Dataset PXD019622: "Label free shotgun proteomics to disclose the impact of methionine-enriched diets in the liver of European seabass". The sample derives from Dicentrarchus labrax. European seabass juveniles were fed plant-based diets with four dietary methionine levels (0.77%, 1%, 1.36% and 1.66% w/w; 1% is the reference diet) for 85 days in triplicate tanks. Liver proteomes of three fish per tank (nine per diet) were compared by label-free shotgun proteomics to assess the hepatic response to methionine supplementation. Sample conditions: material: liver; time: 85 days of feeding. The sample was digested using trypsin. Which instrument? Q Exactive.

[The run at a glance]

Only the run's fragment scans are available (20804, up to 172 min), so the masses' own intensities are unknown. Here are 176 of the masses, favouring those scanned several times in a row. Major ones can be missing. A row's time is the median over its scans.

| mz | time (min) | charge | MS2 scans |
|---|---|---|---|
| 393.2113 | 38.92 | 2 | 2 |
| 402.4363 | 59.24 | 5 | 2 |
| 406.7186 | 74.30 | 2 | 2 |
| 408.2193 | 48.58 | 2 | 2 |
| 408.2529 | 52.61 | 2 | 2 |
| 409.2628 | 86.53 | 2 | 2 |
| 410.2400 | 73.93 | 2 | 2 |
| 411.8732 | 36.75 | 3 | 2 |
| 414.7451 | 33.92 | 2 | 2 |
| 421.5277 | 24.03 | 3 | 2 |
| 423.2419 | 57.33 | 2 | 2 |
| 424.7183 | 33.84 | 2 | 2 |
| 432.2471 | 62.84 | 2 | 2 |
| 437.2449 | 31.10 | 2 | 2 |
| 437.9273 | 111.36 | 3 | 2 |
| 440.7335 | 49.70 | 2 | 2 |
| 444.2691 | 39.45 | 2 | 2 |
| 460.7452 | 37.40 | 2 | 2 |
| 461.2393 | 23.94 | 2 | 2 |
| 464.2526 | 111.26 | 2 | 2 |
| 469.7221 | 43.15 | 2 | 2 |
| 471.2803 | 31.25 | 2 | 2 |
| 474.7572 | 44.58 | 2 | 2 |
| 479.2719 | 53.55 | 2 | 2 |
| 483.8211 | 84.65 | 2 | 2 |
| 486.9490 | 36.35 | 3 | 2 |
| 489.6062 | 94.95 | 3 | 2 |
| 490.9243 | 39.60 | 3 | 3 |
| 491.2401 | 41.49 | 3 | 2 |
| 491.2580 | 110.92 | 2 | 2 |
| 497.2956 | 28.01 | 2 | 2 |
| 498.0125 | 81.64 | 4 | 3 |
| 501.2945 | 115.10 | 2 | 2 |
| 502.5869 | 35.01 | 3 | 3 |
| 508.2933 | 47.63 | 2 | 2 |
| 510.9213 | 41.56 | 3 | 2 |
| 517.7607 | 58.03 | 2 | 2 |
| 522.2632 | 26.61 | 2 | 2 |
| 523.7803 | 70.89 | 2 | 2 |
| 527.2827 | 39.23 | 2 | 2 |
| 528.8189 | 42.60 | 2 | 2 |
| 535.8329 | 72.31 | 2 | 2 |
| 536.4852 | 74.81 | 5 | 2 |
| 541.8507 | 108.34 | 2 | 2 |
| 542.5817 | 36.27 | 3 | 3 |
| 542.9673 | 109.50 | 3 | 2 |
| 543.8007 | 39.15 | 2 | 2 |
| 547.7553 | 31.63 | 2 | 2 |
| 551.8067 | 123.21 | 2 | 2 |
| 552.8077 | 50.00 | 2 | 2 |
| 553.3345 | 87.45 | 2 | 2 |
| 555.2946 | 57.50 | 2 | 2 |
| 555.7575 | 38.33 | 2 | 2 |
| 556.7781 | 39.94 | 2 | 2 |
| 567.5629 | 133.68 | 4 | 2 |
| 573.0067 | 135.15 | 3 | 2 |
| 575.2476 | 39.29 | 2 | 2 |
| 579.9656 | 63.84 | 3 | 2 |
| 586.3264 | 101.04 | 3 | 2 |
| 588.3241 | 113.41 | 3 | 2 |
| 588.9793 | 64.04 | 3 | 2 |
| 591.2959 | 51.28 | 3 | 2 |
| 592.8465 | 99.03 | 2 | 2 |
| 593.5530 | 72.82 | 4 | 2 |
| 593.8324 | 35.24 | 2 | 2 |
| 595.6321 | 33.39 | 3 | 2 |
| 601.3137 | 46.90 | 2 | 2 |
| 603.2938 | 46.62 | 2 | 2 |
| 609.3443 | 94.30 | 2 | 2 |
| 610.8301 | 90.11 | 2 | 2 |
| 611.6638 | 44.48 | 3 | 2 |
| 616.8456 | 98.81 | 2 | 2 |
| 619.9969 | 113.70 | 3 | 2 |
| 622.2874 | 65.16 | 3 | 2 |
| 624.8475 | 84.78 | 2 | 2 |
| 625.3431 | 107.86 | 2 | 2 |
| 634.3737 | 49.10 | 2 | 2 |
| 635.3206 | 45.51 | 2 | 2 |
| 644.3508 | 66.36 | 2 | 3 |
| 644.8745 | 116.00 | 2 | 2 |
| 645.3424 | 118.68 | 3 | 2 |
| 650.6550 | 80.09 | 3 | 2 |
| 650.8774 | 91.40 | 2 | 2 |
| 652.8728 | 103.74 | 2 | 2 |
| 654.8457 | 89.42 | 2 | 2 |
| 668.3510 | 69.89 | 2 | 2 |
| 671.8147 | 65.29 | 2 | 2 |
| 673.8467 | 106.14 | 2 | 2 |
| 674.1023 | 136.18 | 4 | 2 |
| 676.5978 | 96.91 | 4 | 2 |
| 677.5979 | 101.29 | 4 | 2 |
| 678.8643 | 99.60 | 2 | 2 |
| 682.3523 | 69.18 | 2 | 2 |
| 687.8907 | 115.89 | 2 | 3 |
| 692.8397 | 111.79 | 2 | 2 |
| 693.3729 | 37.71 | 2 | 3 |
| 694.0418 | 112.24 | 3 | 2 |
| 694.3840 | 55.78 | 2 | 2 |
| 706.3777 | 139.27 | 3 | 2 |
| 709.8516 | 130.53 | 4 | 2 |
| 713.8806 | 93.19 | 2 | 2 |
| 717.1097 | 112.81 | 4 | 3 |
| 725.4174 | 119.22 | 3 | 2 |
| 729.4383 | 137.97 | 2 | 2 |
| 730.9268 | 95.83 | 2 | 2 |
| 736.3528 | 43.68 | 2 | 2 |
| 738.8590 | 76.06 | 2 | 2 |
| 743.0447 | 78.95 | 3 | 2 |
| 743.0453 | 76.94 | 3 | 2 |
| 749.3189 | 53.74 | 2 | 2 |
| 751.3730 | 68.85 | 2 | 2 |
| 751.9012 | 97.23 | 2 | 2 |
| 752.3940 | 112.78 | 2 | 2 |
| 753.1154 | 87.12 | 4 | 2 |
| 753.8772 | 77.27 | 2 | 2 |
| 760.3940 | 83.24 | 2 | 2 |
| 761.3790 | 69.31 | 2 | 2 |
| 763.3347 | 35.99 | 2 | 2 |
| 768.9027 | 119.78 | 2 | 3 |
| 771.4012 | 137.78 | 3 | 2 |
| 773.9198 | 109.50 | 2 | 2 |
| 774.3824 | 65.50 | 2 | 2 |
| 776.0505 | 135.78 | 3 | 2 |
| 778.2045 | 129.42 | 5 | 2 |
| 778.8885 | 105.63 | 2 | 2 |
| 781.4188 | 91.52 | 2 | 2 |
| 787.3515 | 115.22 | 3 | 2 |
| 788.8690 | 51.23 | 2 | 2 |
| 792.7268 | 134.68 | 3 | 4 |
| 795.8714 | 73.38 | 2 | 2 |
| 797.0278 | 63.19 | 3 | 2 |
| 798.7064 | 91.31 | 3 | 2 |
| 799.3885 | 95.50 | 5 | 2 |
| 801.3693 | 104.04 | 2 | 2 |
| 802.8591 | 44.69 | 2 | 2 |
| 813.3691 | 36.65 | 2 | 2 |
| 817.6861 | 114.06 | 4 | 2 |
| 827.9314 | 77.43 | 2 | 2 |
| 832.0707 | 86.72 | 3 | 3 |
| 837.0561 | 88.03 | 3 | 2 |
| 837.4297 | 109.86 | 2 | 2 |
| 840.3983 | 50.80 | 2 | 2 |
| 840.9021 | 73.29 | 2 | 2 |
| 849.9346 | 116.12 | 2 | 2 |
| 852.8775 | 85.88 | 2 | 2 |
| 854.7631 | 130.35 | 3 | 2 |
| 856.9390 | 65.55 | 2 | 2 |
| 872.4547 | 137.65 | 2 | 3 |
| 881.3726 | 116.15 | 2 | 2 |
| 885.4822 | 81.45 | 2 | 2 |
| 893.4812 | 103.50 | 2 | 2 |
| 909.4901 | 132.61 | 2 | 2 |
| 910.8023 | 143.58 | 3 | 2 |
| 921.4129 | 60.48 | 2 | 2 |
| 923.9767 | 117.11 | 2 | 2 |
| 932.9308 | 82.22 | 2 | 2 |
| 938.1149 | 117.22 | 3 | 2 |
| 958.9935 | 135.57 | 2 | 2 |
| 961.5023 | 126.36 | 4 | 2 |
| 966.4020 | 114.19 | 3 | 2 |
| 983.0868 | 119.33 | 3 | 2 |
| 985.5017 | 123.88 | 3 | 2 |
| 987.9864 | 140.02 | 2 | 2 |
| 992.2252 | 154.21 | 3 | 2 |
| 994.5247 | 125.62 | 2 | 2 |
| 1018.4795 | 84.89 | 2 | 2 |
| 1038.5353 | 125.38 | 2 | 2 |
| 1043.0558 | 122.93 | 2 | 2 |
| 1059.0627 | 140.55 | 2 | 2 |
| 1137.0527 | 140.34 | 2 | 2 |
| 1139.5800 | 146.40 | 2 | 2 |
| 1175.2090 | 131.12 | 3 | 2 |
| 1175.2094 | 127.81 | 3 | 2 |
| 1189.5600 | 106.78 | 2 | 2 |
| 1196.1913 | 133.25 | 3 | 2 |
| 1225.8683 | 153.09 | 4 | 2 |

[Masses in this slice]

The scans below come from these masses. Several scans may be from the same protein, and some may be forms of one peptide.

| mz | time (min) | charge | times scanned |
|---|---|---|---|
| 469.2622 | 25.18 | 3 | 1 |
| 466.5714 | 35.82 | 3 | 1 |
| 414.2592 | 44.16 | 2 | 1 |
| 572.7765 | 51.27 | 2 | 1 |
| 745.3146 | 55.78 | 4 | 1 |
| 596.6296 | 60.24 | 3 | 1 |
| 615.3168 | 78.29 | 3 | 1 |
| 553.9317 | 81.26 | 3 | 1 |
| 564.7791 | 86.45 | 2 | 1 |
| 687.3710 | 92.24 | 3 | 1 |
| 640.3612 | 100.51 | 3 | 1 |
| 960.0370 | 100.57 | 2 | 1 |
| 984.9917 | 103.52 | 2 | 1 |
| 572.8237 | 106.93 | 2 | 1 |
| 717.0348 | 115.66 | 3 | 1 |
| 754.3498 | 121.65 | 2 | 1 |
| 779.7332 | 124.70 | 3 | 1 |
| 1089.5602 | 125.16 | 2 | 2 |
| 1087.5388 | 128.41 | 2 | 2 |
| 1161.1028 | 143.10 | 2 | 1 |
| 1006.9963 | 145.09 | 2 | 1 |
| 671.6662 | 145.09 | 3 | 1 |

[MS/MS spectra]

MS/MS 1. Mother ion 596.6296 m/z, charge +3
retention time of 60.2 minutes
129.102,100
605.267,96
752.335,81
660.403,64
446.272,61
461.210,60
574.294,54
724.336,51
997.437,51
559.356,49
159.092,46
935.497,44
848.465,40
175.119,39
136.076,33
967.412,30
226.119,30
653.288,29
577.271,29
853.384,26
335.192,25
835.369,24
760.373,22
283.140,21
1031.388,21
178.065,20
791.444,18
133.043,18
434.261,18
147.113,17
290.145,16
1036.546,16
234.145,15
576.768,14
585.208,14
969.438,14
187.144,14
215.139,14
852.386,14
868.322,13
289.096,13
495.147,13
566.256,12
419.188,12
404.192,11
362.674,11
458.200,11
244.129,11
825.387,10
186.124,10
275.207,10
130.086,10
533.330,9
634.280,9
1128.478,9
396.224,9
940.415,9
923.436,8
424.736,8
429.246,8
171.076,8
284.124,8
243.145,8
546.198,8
Peaks accounted for: y1 (147.113), y2 (275.207), y4 (446.272), y5 (559.356), y6 (660.403), y7 (791.444), y7 2+ (396.224), y8 (848.465), y8 2+ (424.736), y9 (935.497), y10 (1036.546), b4 (458.200), b5 (605.267), b6 (752.335), b7 (853.384), b8 (940.415), b9 (997.437), b10 (1128.478), y1-H2O (129.102), y1-NH3 (130.086), y4-NH3 (429.246), b7-H2O (835.369), a5 (577.271), a6 (724.336), a7 (825.387), a9 (969.438), internal TL-CO (187.144), internal TL (215.139), internal NK (243.145)
ID: DREGFFTSGMTLGNKK, 0.99
From: Profilin (LOC127349888, A0A8C4E2W3)
Likely also present: GHC(cam)ETPGEYWLGNDR, charge 3, m/z 597.59; its peaks: y1 (175.119), y2 (290.145), y3 (404.192), y4 (461.210), y5 (574.294), b5 (585.208), y6 (760.373), b8 (868.322), y7 (923.436), b9 (1031.388)

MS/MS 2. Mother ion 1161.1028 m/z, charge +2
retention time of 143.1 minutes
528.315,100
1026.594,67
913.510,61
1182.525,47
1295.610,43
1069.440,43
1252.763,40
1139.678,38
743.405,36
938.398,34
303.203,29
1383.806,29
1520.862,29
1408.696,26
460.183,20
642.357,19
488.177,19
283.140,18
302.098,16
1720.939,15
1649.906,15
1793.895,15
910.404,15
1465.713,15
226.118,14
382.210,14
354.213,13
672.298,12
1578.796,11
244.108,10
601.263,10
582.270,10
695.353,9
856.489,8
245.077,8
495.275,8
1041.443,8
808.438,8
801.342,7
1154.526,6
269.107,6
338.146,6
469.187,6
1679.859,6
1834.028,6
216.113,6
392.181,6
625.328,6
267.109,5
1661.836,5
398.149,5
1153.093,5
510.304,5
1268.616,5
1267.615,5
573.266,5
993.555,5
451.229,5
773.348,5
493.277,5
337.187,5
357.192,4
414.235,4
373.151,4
Peaks accounted for: y3 (303.203), y5 (528.315), y6 (642.357), y7 (743.405), y8 (856.489), y9 (913.510), y10 (1026.594), y11 (1139.678), y12 (1252.763), y13 (1383.806), y14 (1520.862), y15 (1649.906), y16 (1720.939), y17 (1834.028), b2 (245.077), b3 (302.098), b4 (488.177), b5 (601.263), b6 (672.298), b7 (801.342), b8 (938.398), b9 (1069.440), b10 (1182.525), b11 (1295.610), b12 (1408.696), b13 (1465.713), b14 (1578.796), b15 (1679.859), b16 (1793.895), y4-NH3 (414.235), y6-NH3 (625.328), b15-H2O (1661.836), a4 (460.183), a5 (573.266), a7 (773.348), a8 (910.404), a9 (1041.443), a10 (1154.526), a11 (1267.615), internal GW-CO (216.113), internal PQ (226.118), internal GW (244.108), internal EH (267.109), internal HM (269.107), internal PQG (283.140), internal AEH (338.146), internal GWL (357.192), internal EGW (373.151), internal PQGV (382.210), internal EHM (398.149), internal LAEH (451.229), internal AEHM (469.187), internal HMLI (495.275), a11 iso1 (1268.616)
ID: DEGWLAEHMLILGITNPQGVK, 0.99
From: phosphoenolpyruvate carboxykinase (GTP) (pck2, A0A8C4DW15)

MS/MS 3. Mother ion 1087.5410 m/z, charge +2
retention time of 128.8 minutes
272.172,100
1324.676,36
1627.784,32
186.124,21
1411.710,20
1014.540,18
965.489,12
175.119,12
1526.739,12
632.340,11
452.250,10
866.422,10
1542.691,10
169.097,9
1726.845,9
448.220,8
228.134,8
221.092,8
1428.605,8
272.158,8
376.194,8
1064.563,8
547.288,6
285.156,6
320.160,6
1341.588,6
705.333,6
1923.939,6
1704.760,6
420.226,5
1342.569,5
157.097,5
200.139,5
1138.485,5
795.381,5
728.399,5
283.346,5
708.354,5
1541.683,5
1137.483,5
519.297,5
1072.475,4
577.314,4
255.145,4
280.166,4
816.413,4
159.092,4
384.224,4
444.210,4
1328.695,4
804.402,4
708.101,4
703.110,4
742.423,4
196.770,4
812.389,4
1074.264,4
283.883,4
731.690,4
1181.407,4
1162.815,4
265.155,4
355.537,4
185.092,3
Peaks accounted for: y1 (175.119), y5 (577.314), y6 (708.354), y7 (795.381), y8 (866.422), y9 (965.489), y10 (1064.563), y12 (1324.676), y13 (1411.710), y14 (1526.739), y15 (1627.784), y16 (1726.845), b2 (221.092), b3 (320.160), b4 (448.220), b5 (547.288), a4 (420.226), a5 (519.297), internal GVQ (285.156), internal GVQV (384.224), internal QVTD (444.210)
ID: YGVQVTDSPYVVASMGIMTR, 0.90
From: phosphoenolpyruvate carboxykinase (GTP) (pck2, A0A8C4DW15)

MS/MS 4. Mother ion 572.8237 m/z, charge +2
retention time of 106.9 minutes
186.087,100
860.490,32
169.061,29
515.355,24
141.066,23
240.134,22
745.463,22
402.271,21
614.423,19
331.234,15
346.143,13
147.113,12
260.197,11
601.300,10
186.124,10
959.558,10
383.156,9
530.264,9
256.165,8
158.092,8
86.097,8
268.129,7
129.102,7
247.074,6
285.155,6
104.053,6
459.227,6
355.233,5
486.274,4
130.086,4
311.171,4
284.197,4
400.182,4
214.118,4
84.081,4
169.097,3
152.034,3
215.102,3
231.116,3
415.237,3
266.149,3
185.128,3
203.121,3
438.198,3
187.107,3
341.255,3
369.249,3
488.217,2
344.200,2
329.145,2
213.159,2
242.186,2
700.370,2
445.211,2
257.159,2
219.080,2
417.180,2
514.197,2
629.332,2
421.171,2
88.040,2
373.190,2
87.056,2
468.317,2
Peaks accounted for: y1 (147.113), y2 (260.197), y3 (331.234), y4 (402.271), y5 (515.355), y6 (614.423), y7 (745.463), y8 (860.490), y9 (959.558), b2 (186.087), b3 (285.155), b4 (400.182), y1-H2O (129.102), y1-NH3 (130.086), y2-H2O (242.186), b2-NH3 (169.061), b3-NH3 (268.129), b4-NH3 (383.156), b5-NH3 (514.197), a2 (158.092), a3 (257.159), internal LA (185.128), internal NV-CO (186.124), internal VD-CO (187.107), internal MV-CO (203.121), internal VL (213.159), internal NV (214.118), internal VD (215.102), internal DM-CO (219.080), internal MV (231.116), internal DM (247.074), internal LAA (256.165), internal VLA (284.197), internal NVD (329.145), internal MVL (344.200), internal VDM (346.143), internal VLAA (355.233), internal LAAL (369.249), internal MVLA (415.237), internal VDMV (445.211), internal DMVL (459.227), Imm-K-NH3 (84.081), Imm-L/I (86.097), Imm-N (87.056), Imm-D (88.040), Imm-M (104.053)
ID: ANVDMVLAALK, 0.99
From: Alanine--glyoxylate aminotransferase (A0A8C4I0Z6)

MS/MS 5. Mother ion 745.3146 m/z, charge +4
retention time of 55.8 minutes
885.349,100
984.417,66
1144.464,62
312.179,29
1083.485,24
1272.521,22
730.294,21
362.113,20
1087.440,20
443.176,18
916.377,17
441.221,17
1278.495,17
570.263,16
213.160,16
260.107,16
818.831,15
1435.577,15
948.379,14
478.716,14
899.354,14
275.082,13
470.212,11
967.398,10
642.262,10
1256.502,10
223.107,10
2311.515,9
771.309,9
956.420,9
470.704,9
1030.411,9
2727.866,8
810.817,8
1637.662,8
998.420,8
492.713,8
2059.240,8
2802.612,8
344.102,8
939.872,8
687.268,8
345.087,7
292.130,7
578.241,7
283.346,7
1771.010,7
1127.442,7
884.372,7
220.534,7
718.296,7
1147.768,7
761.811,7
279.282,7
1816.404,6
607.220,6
Peaks accounted for: y2 (312.179), y3 (441.221), y4 (570.263), y5 (730.294), y6 (916.377), y7 (1030.411), y8 (1087.440), y9 (1144.464), y10 (1272.521), y11 (1435.577), y11 2+ (718.296), y12 2+ (761.811), y13 2+ (818.831), y15 2+ (948.379), b4 (470.212), b6 (642.262), b7 (771.309), b8 (885.349), b8 2+ (443.176), b9 (984.417), b9 2+ (492.713), b10 (1083.485), y6-NH3 (899.354), y9-NH3 (1127.442), y15-NH3 2+ (939.872), b9-NH3 (967.398), a9 (956.420), internal VC(cam) (260.107), internal C(cam)N (275.082), internal YQ (292.130), internal C(cam)NS-H2O (344.102), internal C(cam)NS (362.113)
ID: FNAHGDENVVVC(cam)NSYQGGNWC(cam)EEHR, 0.99
From: Galectin (lgals2a, C6ETM4)

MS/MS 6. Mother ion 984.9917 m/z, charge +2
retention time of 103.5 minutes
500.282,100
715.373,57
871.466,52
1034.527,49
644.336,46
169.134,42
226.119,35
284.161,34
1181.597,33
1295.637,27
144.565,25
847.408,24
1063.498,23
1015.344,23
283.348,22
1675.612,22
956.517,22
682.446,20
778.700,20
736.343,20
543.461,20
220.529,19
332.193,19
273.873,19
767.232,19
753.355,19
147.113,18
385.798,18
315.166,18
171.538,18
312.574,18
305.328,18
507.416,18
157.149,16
Peaks accounted for: y1 (147.113), y3 (332.193), y5 (500.282), y7 (644.336), y8 (715.373), y10 (871.466), y11 (1034.527), y12 (1181.597), y13 (1295.637), y3-NH3 (315.166), b3-H2O (226.119), internal PVS (284.161)
ID: ATAPVSFNFYGVAGSPAANK, 0.90
From: BRO1 domain-containing protein BROX (A0A8P4K4W2)

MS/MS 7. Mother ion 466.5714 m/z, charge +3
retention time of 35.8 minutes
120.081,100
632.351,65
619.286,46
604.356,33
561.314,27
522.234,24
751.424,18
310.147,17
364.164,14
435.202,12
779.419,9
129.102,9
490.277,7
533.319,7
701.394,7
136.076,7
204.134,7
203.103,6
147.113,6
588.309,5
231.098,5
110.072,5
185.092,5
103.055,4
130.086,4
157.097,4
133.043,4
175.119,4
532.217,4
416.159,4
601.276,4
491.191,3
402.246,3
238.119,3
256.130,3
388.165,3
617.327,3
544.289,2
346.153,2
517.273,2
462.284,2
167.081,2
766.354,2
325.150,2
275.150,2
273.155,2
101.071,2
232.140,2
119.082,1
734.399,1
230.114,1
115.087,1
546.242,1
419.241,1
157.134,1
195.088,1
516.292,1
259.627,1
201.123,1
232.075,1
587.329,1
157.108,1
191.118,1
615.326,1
Peaks accounted for: y1 (147.113), y2 (204.134), y3 (364.164), y4 (435.202), y5 (522.234), y6 (619.286), y6 2+ (310.147), y7 (766.354), b3 (419.241), b4 (490.277), b5 (561.314), b6 (632.351), b7 (779.419), y1-H2O (129.102), y1-NH3 (130.086), y3-H2O (346.153), y6-H2O (601.276), b5-NH3 (544.289), b6-NH3 (615.326), a4 (462.284), a5 (533.319), a6 (604.356), a7 (751.424), internal PS-CO (157.097), internal PS-H2O (167.081), internal PS (185.092), internal AC(cam) (232.075), internal PSA-H2O (238.119), internal PSA (256.130), internal PSAC(cam) (416.159), Imm-F (120.081), Imm-C(cam) (133.043), Imm-Y (136.076)
ID: RYVAAAFPSAC(cam)GK, 0.99
From: phosphoenolpyruvate carboxykinase (GTP) (pck2, A0A8C4DW15)

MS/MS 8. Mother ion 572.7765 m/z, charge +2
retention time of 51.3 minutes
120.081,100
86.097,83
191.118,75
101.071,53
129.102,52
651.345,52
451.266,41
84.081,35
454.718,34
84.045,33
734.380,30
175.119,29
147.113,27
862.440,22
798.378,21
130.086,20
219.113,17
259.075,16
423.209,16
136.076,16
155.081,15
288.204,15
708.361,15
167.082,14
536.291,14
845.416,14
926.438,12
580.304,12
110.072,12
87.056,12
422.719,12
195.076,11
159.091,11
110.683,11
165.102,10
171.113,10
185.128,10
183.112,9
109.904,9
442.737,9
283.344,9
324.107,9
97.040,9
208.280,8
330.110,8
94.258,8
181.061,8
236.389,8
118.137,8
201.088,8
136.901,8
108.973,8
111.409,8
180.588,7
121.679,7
Peaks accounted for: y1 (175.119), y2 (288.204), y3 (451.266), y4 (580.304), y5 (651.345), y6 (798.378), y7 (926.438), b2 (219.113), y6-CH4SO (734.380), y7-CH4SO (862.440), y7-H2O 2+ (454.718), a2 (191.118), internal AE (201.088), Imm-E-H2O (84.045), Imm-L/I (86.097), Imm-Q (101.071), Imm-F (120.081), Imm-Y (136.076)
ID: AFQM(ox)AEYLR, 0.99
From: Profilin (LOC127349888, A0A8C4E2W3)

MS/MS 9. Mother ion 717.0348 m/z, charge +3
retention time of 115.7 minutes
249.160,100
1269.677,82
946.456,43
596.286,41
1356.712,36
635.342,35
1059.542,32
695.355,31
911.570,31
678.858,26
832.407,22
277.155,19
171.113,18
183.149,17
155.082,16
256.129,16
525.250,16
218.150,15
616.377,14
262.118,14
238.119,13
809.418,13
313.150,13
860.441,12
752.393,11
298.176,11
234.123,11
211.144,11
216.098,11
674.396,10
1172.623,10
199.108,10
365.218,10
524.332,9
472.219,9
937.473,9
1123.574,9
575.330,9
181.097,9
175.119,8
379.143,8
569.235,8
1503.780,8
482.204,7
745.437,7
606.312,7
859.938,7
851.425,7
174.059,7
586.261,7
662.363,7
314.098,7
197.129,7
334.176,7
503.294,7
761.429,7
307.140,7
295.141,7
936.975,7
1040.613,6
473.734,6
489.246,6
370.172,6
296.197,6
Peaks accounted for: y2 (218.150), y3 (365.218), y4 (525.250), y5 (596.286), y6 (695.355), y7 (832.407), y8 (946.456), y8 2+ (473.734), y9 (1059.542), y10 (1172.623), y11 (1269.677), y11 2+ (635.342), y12 (1356.712), y12 2+ (678.858), y13 (1503.780), y13 2+ (752.393), y14 2+ (809.418), y15 2+ (859.938), y17 2+ (936.975), b2 (277.155), b3 (334.176), y15-NH3 2+ (851.425), a2 (249.160), internal GP (155.082), internal VA (171.113), internal PT-H2O (181.097), internal PI-CO (183.149), internal PT (199.108), internal PI (211.144), internal TN (216.098), internal NF-CO (234.123), internal GPT-H2O (238.119), internal GPT (256.129), internal NF (262.118), internal PTN-H2O (295.141), internal SPI (298.176), internal PTN (313.150), internal GPTN (370.172), internal AC(cam)F (379.143), internal PIINH (575.330), internal PIINHV (674.396), y15 2+ iso1 (860.441), y17 2+ iso1 (937.473)
ID: LYGPTNFSPIINHVAC(cam)FAK, 0.99
From: Copine-3 (A0A8C4H1V0)

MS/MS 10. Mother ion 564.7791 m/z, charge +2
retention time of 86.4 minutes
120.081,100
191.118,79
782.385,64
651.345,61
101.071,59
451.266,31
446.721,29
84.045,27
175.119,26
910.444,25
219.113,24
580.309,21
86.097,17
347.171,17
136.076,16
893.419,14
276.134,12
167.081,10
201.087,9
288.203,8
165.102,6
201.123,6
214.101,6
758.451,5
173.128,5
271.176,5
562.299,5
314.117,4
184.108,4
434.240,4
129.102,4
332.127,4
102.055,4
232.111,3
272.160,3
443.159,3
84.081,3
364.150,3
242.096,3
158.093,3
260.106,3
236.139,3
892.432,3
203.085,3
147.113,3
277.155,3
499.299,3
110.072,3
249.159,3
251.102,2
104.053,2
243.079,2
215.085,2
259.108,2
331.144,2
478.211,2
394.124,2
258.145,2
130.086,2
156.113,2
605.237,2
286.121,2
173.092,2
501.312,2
Against scan 8, this peptide measures about 15.99 Da lighter. Recurring here: scan 8's b2, y1, y2, y3, y4 and y5. Moved by the same mass: scan 8's y6 to 782.385, y7 to 910.444.
Peaks accounted for: y1 (175.119), y2 (288.203), y3 (451.266), y4 (580.309), y5 (651.345), y6 (782.385), y7 (910.444), b2 (219.113), b3 (347.171), b4 (478.211), y1-NH3 (158.093), y2-NH3 (271.176), y3-NH3 (434.240), y4-H2O (562.299), y7-H2O (892.432), y7-NH3 (893.419), y7-H2O 2+ (446.721), a2 (191.118), internal AE-CO (173.092), internal AE (201.087), internal MA (203.085), internal QM-CO (232.111), internal YL-CO (249.159), internal QM (260.106), internal FQ (276.134), internal YL (277.155), internal MAE-H2O (314.117), internal QMA (331.144), internal MAE (332.127), internal AEY (364.150), Imm-E-H2O (84.045), Imm-L/I (86.097), Imm-Q (101.071), Imm-E (102.055), Imm-M (104.053), Imm-F (120.081), Imm-Y (136.076)
ID: AFQMAEYLR, 0.99
From: Profilin (LOC127349888, A0A8C4E2W3)

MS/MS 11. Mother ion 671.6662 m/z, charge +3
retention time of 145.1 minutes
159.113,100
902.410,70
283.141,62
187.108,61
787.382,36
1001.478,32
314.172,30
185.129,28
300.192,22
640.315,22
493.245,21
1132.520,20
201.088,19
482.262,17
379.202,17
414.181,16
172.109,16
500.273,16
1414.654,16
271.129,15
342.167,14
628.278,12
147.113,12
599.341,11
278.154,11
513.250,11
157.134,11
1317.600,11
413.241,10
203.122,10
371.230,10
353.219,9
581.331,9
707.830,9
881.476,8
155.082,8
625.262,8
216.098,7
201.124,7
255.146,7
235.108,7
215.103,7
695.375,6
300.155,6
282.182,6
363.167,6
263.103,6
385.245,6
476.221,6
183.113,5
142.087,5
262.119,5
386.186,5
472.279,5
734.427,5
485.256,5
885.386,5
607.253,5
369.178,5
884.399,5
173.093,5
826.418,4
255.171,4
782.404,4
Peaks accounted for: y1 (147.113), y2 (278.154), y3 (379.202), y4 (493.245), y5 (640.315), y6 (787.382), y7 (902.410), y8 (1001.478), y9 (1132.520), y11 (1317.600), y12 (1414.654), y12 2+ (707.830), b2 (187.108), b3 (300.192), b4 (371.230), b5 (500.273), b6 (599.341), b9 (881.476), y4-NH3 (476.221), y7-H2O (884.399), y7-NH3 (885.386), b3-H2O (282.182), b4-H2O (353.219), b5-H2O (482.262), b6-H2O (581.331), a2 (159.113), a5 (472.279), internal PG (155.082), internal LA-CO (157.134), internal AE-CO (173.093), internal LA (185.129), internal AE (201.088), internal VD (215.103), internal NT (216.098), internal DF-CO (235.108), internal FN (262.119), internal DF (263.103), internal PGQ (283.141), internal AEV (300.155), internal LAE (314.172), internal FNT (363.167), internal VLAE (413.241), internal PGQM (414.181), internal PGQMV (513.250), internal PGQMVD (628.278)
ID: SVLAEVPGQMVDFFNTMK, 0.99
From: Copine-3 (A0A8C4H1V0)

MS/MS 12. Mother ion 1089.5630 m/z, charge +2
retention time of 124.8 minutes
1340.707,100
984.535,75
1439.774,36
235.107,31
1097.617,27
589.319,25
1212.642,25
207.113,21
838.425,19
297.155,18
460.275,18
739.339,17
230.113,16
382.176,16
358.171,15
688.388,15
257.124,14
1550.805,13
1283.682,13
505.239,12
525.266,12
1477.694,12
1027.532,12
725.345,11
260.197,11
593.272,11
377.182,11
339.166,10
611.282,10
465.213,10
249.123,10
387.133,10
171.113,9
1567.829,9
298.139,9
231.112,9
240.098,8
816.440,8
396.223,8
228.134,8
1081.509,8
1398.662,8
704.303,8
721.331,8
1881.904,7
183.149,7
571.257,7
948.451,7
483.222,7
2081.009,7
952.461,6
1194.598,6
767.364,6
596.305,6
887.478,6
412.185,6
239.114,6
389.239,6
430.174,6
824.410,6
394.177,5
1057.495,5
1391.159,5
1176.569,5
Peaks accounted for: y2 (260.197), y3 (389.239), y4 (460.275), y5 (589.319), y6 (688.388), y7 (816.440), y8 (887.478), y9 (984.535), y10 (1097.617), y11 (1212.642), y12 (1283.682), y13 (1340.707), y14 (1439.774), y15 (1567.829), b2 (235.107), b3 (382.176), b4 (483.222), b5 (611.282), b6 (739.339), y15-NH3 (1550.805), b4-H2O (465.213), b5-H2O (593.272), b6-H2O (721.331), b9-H2O (948.451), b11-H2O (1176.569), a2 (207.113), internal QV (228.134), internal TQ (230.113), internal FT-H2O (231.112), internal FT (249.123), internal QQ (257.124), internal PAQ (297.155), internal TQQ (358.171), internal FTQ (377.182), internal YFT-H2O (394.177), internal PAQV (396.223), internal YFT (412.185), internal FTQQ (505.239), internal PAQVE (525.266), internal PAQVEA (596.305)
ID: AYFTQQVGADLPAQVEAELK, 0.99
From: phosphoenolpyruvate carboxykinase (GTP) (pck2, A0A8C4DW15)

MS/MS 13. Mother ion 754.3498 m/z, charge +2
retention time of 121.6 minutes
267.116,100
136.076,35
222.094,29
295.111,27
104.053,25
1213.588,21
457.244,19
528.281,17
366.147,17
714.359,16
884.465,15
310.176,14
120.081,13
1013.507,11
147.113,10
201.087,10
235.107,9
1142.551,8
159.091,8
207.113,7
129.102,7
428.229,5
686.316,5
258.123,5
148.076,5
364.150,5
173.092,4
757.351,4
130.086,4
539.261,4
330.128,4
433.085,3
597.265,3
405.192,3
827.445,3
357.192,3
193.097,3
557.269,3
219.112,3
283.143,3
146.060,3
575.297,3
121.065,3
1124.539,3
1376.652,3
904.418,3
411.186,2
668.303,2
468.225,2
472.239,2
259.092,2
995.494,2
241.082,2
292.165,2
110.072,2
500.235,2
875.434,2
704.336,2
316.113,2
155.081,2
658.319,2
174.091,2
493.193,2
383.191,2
Peaks accounted for: y1 (147.113), y2 (310.176), y3 (457.244), y4 (528.281), y5 (714.359), y6 (827.445), y7 (884.465), y8 (1013.507), y9 (1142.551), y10 (1213.588), y11 (1376.652), b2 (295.111), b3 (366.147), y1-H2O (129.102), y1-NH3 (130.086), y2-H2O (292.165), y8-H2O (995.494), y9-H2O (1124.539), a2 (267.116), internal AE-CO (173.092), internal AE (201.087), internal YA-CO (207.113), internal AF (219.112), internal YA (235.107), internal EE-H2O (241.082), internal WA (258.123), internal EE (259.092), internal EEG (316.113), internal AEE (330.128), internal GLW (357.192), internal YAE (364.150), internal WAF (405.192), internal GLWA (428.229), internal YAEE (493.193), Imm-M (104.053), Imm-F (120.081), Imm-Y (136.076), Imm-W (159.091)
ID: MYAEEGLWAFYK, 0.99
From: Solute carrier family 25 member 3 (slc25a3a, A0A8C4EJT0)

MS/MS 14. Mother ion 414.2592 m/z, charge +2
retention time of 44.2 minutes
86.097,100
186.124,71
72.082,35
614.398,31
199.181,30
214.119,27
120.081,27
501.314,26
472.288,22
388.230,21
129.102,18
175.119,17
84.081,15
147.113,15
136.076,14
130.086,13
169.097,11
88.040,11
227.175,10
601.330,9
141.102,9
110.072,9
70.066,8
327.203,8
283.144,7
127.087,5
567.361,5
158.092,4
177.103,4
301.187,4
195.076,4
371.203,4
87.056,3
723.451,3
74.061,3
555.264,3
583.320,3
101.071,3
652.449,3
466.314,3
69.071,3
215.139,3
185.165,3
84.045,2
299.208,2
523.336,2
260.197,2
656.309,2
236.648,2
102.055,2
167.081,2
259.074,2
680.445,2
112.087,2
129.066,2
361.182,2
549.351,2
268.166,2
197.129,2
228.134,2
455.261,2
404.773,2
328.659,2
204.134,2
Peaks accounted for: y1 (175.119), y4 (388.230), y5 (501.314), y6 (614.398), b2 (214.119), b3 (327.203), y1-NH3 (158.092), y4-NH3 (371.203), a1 (87.056), a2 (186.124), a3 (299.208), internal IL-CO (199.181), internal IL (227.175), internal LGG (228.134), Imm-V (72.082), Imm-L/I (86.097), Imm-R-NH3 (112.087)
ID: NVILGGVR, 0.90
From: E1 ubiquitin-activating enzyme (A0A8C4HKC1)

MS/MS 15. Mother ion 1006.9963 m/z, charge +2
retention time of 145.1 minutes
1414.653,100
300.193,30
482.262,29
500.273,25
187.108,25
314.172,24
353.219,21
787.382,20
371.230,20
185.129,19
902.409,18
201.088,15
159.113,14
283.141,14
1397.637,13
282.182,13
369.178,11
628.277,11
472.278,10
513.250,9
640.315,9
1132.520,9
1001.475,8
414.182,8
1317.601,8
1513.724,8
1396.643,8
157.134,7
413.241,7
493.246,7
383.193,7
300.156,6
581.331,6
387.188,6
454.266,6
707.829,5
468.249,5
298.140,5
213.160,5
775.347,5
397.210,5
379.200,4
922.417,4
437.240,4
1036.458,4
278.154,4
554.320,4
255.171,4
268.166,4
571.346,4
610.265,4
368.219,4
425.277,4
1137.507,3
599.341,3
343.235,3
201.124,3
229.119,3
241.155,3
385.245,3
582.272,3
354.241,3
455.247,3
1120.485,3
Same neutral mass as scan 11, in a different charge state and at about the same time. The peaks in common include that scan's y5, y6, y7, y8, y9, y11, y12 and y12 2+.
Peaks accounted for: y2 (278.154), y3 (379.200), y4 (493.246), y5 (640.315), y6 (787.382), y7 (902.409), y8 (1001.475), y9 (1132.520), y11 (1317.601), y12 (1414.653), y12 2+ (707.829), y13 (1513.724), b2 (187.108), b3 (300.193), b4 (371.230), b5 (500.273), b6 (599.341), y12-H2O (1396.643), y12-NH3 (1397.637), b3-H2O (282.182), b4-H2O (353.219), b5-H2O (482.262), b6-H2O (581.331), a2 (159.113), a4 (343.235), a5 (472.278), a6 (571.346), internal LA-CO (157.134), internal LA (185.129), internal AE (201.088), internal EV-CO (201.124), internal VL (213.160), internal EV (229.119), internal PGQ (283.141), internal AEV (300.156), internal LAE (314.172), internal EVPG (383.193), internal AEVP (397.210), internal VLAE (413.241), internal PGQM (414.182), internal PGQMV (513.250), internal PGQMVD (628.277)
ID: SVLAEVPGQMVDFFNTMK, 0.99
From: Copine-3 (A0A8C4H1V0)

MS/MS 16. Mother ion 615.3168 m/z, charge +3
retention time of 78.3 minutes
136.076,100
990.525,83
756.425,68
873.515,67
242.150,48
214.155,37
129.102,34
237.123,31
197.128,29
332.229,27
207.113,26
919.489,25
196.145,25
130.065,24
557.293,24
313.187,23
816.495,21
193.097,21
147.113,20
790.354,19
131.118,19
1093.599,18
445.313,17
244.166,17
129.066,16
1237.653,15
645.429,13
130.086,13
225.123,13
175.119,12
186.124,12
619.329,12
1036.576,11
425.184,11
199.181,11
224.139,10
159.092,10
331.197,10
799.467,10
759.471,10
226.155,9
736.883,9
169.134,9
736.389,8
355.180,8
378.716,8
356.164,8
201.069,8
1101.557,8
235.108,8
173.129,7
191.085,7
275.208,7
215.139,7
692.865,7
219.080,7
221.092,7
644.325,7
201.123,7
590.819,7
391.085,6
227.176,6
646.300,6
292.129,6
Peaks accounted for: y1 (147.113), y2 (275.208), y3 (332.229), y4 (445.313), y6 (645.429), y7 (759.471), y8 (816.495), y9 (873.515), y10 (1036.576), y11 (1093.599), y12 2+ (590.819), y13 (1237.653), y13 2+ (619.329), y14 2+ (692.865), b2 (242.150), y1-H2O (129.102), y1-NH3 (130.086), y8-NH3 (799.467), b2-H2O (224.139), b2-NH3 (225.123), b3-H2O (355.180), b3-NH3 (356.164), b6-H2O (646.300), b8-H2O (790.354), a2 (214.155), internal SL-CO (173.129), internal GK (186.124), internal MS-CO (191.085), internal GY-CO (193.097), internal LL-CO (199.181), internal MS-H2O (201.069), internal SL (201.123), internal SF-CO (207.113), internal MS (219.080), internal GY (221.092), internal LL (227.176), internal SF (235.108), internal SFG (292.129), Imm-Y (136.076)
ID: QIMSFGSGYGGNSLLGKK, 0.99
From: phosphoenolpyruvate carboxykinase (GTP) (pck2, A0A8C4DW15)

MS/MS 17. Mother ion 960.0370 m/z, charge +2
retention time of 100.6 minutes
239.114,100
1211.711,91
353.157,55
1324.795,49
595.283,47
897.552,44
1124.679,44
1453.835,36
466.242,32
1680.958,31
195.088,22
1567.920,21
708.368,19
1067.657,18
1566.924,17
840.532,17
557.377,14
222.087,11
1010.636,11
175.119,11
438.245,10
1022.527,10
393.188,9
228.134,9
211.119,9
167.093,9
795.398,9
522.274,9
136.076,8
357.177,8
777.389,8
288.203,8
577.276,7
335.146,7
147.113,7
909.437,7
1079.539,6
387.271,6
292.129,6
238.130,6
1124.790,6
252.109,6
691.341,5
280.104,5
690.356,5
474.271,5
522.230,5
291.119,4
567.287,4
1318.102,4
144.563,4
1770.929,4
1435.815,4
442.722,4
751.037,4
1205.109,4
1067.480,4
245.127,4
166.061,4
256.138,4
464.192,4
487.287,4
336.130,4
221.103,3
Peaks accounted for: y1 (175.119), y2 (288.203), y3 (387.271), y5 (557.377), y8 (840.532), y9 (897.552), y10 (1010.636), y11 (1067.657), y12 (1124.679), y13 (1211.711), y14 (1324.795), y15 (1453.835), y16 (1566.924), y17 (1680.958), b2 (239.114), b3 (353.157), b4 (466.242), b5 (595.283), b6 (708.368), b7 (795.398), b9 (909.437), b10 (1022.527), b11 (1079.539), y15-H2O (1435.815), b2-H2O (221.103), b3-H2O (335.146), b3-NH3 (336.130), b5-H2O (577.276), b6-H2O (690.356), b6-NH3 (691.341), b7-H2O (777.389), a2 (211.119), a4 (438.245), a5 (567.287), internal NL (228.134), internal HN (252.109), internal NLE (357.177), y16 iso1 (1567.920)
ID: THNLEISGGLGPSVGLVLR, 0.99
From: Alanine--glyoxylate aminotransferase (A0A8C4I0Z6)

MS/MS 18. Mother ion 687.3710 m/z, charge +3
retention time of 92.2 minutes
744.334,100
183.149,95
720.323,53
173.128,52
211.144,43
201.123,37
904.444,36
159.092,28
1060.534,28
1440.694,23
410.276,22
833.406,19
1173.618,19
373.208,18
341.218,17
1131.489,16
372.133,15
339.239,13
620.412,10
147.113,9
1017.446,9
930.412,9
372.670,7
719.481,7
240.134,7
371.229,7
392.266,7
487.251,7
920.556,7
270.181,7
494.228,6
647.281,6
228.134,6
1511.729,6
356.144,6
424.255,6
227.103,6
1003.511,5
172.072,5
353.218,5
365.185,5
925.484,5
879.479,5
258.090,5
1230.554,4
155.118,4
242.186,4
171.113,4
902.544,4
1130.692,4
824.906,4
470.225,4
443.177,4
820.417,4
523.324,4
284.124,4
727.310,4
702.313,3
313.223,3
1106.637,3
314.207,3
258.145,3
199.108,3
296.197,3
Peaks accounted for: y1 (147.113), y3 (373.208), y4 (487.251), y5 (647.281), y6 (744.334), y6 2+ (372.670), y7 (930.412), y8 (1017.446), y9 (1131.489), y10 (1230.554), y12 (1440.694), y13 (1511.729), y14 2+ (820.417), y16 2+ (925.484), b2 (211.144), b6 (620.412), b11 (1130.692), y2-H2O (258.145), y4-NH3 (470.225), y6-NH3 (727.310), a2 (183.149), internal PE-CO (199.108), internal PE (227.103), internal LK (242.186), internal PC(cam) (258.090), internal LKA (313.223), internal PLK (339.239), internal PC(cam)N (372.133), internal PLKA (410.276), internal PLVN (424.255), Imm-W (159.092)
ID: PLPLKAPLVNSWPC(cam)NPEK, 0.99
From: phosphoenolpyruvate carboxykinase (GTP) (pck2, A0A8C4DW15)

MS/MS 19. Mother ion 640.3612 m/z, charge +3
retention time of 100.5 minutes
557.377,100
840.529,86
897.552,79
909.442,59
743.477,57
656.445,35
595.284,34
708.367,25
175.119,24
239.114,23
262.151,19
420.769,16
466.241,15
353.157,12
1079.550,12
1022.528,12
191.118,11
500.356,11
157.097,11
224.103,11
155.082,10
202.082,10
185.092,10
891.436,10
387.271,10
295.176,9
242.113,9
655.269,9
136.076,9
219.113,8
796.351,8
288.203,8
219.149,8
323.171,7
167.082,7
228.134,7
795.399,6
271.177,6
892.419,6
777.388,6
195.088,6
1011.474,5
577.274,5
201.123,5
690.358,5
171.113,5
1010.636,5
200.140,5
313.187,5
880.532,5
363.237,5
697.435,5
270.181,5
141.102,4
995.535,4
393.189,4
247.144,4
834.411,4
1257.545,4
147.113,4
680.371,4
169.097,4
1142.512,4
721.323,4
Same neutral mass as scan 17, in a different charge state and at about the same time. Recurring here: scan 17's b11, y1, y2, y3, y5, y8, y9 and y10.
Peaks accounted for: y1 (175.119), y2 (288.203), y3 (387.271), y4 (500.356), y5 (557.377), y6 (656.445), y7 (743.477), y8 (840.529), y8 2+ (420.769), y9 (897.552), y10 (1010.636), b2 (239.114), b3 (353.157), b4 (466.241), b5 (595.284), b6 (708.367), b7 (795.399), b9 (909.442), b10 (1022.528), b11 (1079.550), y2-NH3 (271.177), y7-H2O 2+ (363.237), y9-NH3 (880.532), b5-H2O (577.274), b6-H2O (690.358), b7-H2O (777.388), b8-H2O (834.411), b9-H2O (891.436), b9-NH3 (892.419), a6 (680.371), internal GP (155.082), internal VG (157.097), internal PS-H2O (167.082), internal GL (171.113), internal PS (185.092), internal NL-CO (200.140), internal IS (201.123), internal SGG (202.082), internal GPS-H2O (224.103), internal NL (228.134), internal GPS (242.113), internal VGL (270.181)
ID: THNLEISGGLGPSVGLVLR, 0.99
From: Alanine--glyoxylate aminotransferase (A0A8C4I0Z6)

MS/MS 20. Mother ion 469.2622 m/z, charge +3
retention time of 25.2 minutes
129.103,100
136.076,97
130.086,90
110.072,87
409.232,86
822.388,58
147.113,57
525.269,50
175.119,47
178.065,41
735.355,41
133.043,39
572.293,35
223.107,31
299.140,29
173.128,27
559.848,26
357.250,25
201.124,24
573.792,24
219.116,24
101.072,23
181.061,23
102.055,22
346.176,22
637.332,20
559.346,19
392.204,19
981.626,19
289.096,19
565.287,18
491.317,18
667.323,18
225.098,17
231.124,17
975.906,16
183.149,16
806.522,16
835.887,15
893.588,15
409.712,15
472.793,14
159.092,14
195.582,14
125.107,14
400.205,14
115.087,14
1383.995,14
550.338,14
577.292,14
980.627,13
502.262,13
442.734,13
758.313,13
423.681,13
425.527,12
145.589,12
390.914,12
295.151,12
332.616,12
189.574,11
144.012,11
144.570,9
Peaks accounted for: y1 (147.113), y3 (357.250), y8 (893.588), y9 (980.627), y10 2+ (559.346), b2 (289.096), b9 2+ (525.269), b10 2+ (573.792), y1-H2O (129.103), y1-NH3 (130.086), y10-H2O 2+ (550.338), b10-NH3 2+ (565.287), a1 (133.043), Imm-Q (101.072), Imm-H (110.072), y10 2+ iso1 (559.848)
ID: C(cam)QHSLGRPLPLK, 0.99
From: phosphoenolpyruvate carboxykinase (GTP) (pck2, A0A8C4DW15)

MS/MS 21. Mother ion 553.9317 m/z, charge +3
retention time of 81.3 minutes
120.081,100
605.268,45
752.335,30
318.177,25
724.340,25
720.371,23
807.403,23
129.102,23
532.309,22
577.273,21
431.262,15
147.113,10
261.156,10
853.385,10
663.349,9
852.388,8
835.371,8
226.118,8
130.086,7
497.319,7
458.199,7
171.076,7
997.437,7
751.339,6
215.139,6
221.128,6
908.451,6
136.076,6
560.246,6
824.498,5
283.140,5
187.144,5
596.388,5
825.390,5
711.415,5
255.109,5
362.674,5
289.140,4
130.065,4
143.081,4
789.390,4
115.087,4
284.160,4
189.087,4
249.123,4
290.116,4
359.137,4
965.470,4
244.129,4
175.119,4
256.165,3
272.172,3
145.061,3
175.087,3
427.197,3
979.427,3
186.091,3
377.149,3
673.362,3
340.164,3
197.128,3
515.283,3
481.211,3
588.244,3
Against scan 1, the neutral mass is about 128.09 Da lighter. Recurring here: that scan's b4, b5, b6, b7, b9 and y1. Moved by the same mass: scan 1's y4 to 318.177 (y3 here), y5 to 431.262 (y4 here), y6 to 532.309 (y5 here), y7 to 663.349 (y6 here), y8 to 720.371 (y7 here).
Peaks accounted for: y1 (147.113), y2 (261.156), y3 (318.177), y4 (431.262), y5 (532.309), y6 (663.349), y7 (720.371), y8 (807.403), y9 (908.451), b4 (458.199), b5 (605.268), b6 (752.335), b7 (853.385), b7 2+ (427.197), b9 (997.437), y1-H2O (129.102), y1-NH3 (130.086), y2-NH3 (244.129), y5-NH3 (515.283), y8-H2O (789.390), b2-NH3 (255.109), b5-NH3 (588.244), b7-H2O (835.371), b9-H2O (979.427), a5 (577.273), a6 (724.340), a7 (825.390), internal SG (145.061), internal TS-H2O (171.076), internal TL-CO (187.144), internal TS (189.087), internal TL-H2O (197.128), internal TL (215.139), internal FT-CO (221.128), internal FT (249.123), internal GMT (290.116), internal TSGM (377.149), internal EGFF (481.211), Imm-F (120.081)
ID: DREGFFTSGMTLGNK, 0.99
From: Profilin (LOC127349888, A0A8C4E2W3)

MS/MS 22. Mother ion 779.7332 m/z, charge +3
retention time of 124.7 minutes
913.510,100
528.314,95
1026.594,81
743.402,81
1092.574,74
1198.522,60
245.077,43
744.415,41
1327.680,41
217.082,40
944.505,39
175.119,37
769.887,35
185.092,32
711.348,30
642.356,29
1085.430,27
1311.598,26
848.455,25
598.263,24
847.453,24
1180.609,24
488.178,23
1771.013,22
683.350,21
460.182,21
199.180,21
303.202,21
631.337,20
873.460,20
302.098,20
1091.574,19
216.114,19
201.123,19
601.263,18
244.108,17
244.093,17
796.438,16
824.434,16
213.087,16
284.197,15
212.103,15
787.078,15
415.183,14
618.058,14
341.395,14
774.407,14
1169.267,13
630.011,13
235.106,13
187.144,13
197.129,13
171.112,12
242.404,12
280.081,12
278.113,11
Against scan 2, this peptide measures about 15.99 Da heavier. Recurring here: that scan's b4, b5, y3, y5, y6, y7, y9 and y10. Moved by the same mass: that scan's b9 to 1085.430, b10 to 1198.522, b11 to 1311.598.
Peaks accounted for: y3 (303.202), y5 (528.314), y6 (642.356), y7 (743.402), y9 (913.510), y10 (1026.594), b2 (245.077), b3 (302.098), b4 (488.178), b5 (601.263), b9 (1085.430), b10 (1198.522), b11 (1311.598), a2 (217.082), a4 (460.182), internal LG (171.112), internal NP (212.103), internal GW-CO (216.114), internal GW (244.108), internal ILG (284.197)
ID: DEGWLAEHM(ox)LILGITNPQGVK, 0.99
From: phosphoenolpyruvate carboxykinase (GTP) (pck2, A0A8C4DW15)

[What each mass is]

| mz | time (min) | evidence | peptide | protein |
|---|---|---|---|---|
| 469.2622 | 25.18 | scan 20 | C(cam)QHSLGRPLPLK | pck2 |
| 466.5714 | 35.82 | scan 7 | RYVAAAFPSAC(cam)GK | pck2 |
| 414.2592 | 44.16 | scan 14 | NVILGGVR | E1 ubiquitin-activating enzyme (A0A8C4HKC1) |
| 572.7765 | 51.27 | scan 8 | AFQM(ox)AEYLR | Profilin (A0A8C4E2W3) |
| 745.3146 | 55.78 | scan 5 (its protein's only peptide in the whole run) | FNAHGDENVVVC(cam)NSYQGGNWC(cam)EEHR | lgals2a (rests on one peptide) |
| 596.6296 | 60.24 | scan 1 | DREGFFTSGMTLGNKK | Profilin (A0A8C4E2W3) |
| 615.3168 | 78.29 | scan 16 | QIMSFGSGYGGNSLLGKK | pck2 |
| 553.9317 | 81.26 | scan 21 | DREGFFTSGMTLGNK | Profilin (A0A8C4E2W3) |
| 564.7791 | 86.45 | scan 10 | AFQMAEYLR | Profilin (A0A8C4E2W3) |
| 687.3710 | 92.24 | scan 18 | PLPLKAPLVNSWPC(cam)NPEK | pck2 |
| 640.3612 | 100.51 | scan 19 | THNLEISGGLGPSVGLVLR | Alanine--glyoxylate aminotransferase (A0A8C4I0Z6) |
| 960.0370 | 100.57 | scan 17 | THNLEISGGLGPSVGLVLR | Alanine--glyoxylate aminotransferase (A0A8C4I0Z6) |
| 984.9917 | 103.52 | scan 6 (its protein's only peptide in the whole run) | ATAPVSFNFYGVAGSPAANK | BRO1 domain-containing protein BROX (A0A8P4K4W2) (rests on one peptide) |
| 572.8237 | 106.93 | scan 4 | ANVDMVLAALK | Alanine--glyoxylate aminotransferase (A0A8C4I0Z6) |
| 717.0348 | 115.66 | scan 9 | LYGPTNFSPIINHVAC(cam)FAK | Copine-3 (A0A8C4H1V0) |
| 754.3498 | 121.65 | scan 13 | MYAEEGLWAFYK | slc25a3a |
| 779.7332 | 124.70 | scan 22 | DEGWLAEHM(ox)LILGITNPQGVK | pck2 |
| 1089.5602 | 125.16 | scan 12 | AYFTQQVGADLPAQVEAELK | pck2 |
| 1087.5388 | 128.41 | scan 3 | YGVQVTDSPYVVASMGIMTR | pck2 |
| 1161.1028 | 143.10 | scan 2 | DEGWLAEHMLILGITNPQGVK | pck2 |
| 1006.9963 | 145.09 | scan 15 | SVLAEVPGQMVDFFNTMK | Copine-3 (A0A8C4H1V0) |
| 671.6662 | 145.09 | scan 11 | SVLAEVPGQMVDFFNTMK | Copine-3 (A0A8C4H1V0) |

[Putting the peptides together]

- Scans 1, 8, 10 and 21: 3 peptides of Profilin (LOC127349888, A0A8C4E2W3). These scans cover residues 54-69 and 127-135 of its 139 residues.
- Scans 2, 3, 7, 12, 16, 18, 20 and 22: 7 peptides of phosphoenolpyruvate carboxykinase (GTP) (pck2, A0A8C4DW15). These scans cover residues 185-204, 222-246, 257-274, 287-320 and 628-647 of its 655 residues.
- Scans 4, 17 and 19: 2 peptides of Alanine--glyoxylate aminotransferase (A0A8C4I0Z6). These scans cover residues 369-387 and 398-408 of its 419 residues.
- Scans 9, 11 and 15: 2 peptides of Copine-3 (A0A8C4H1V0). These scans cover residues 418-436 and 533-550 of its 566 residues.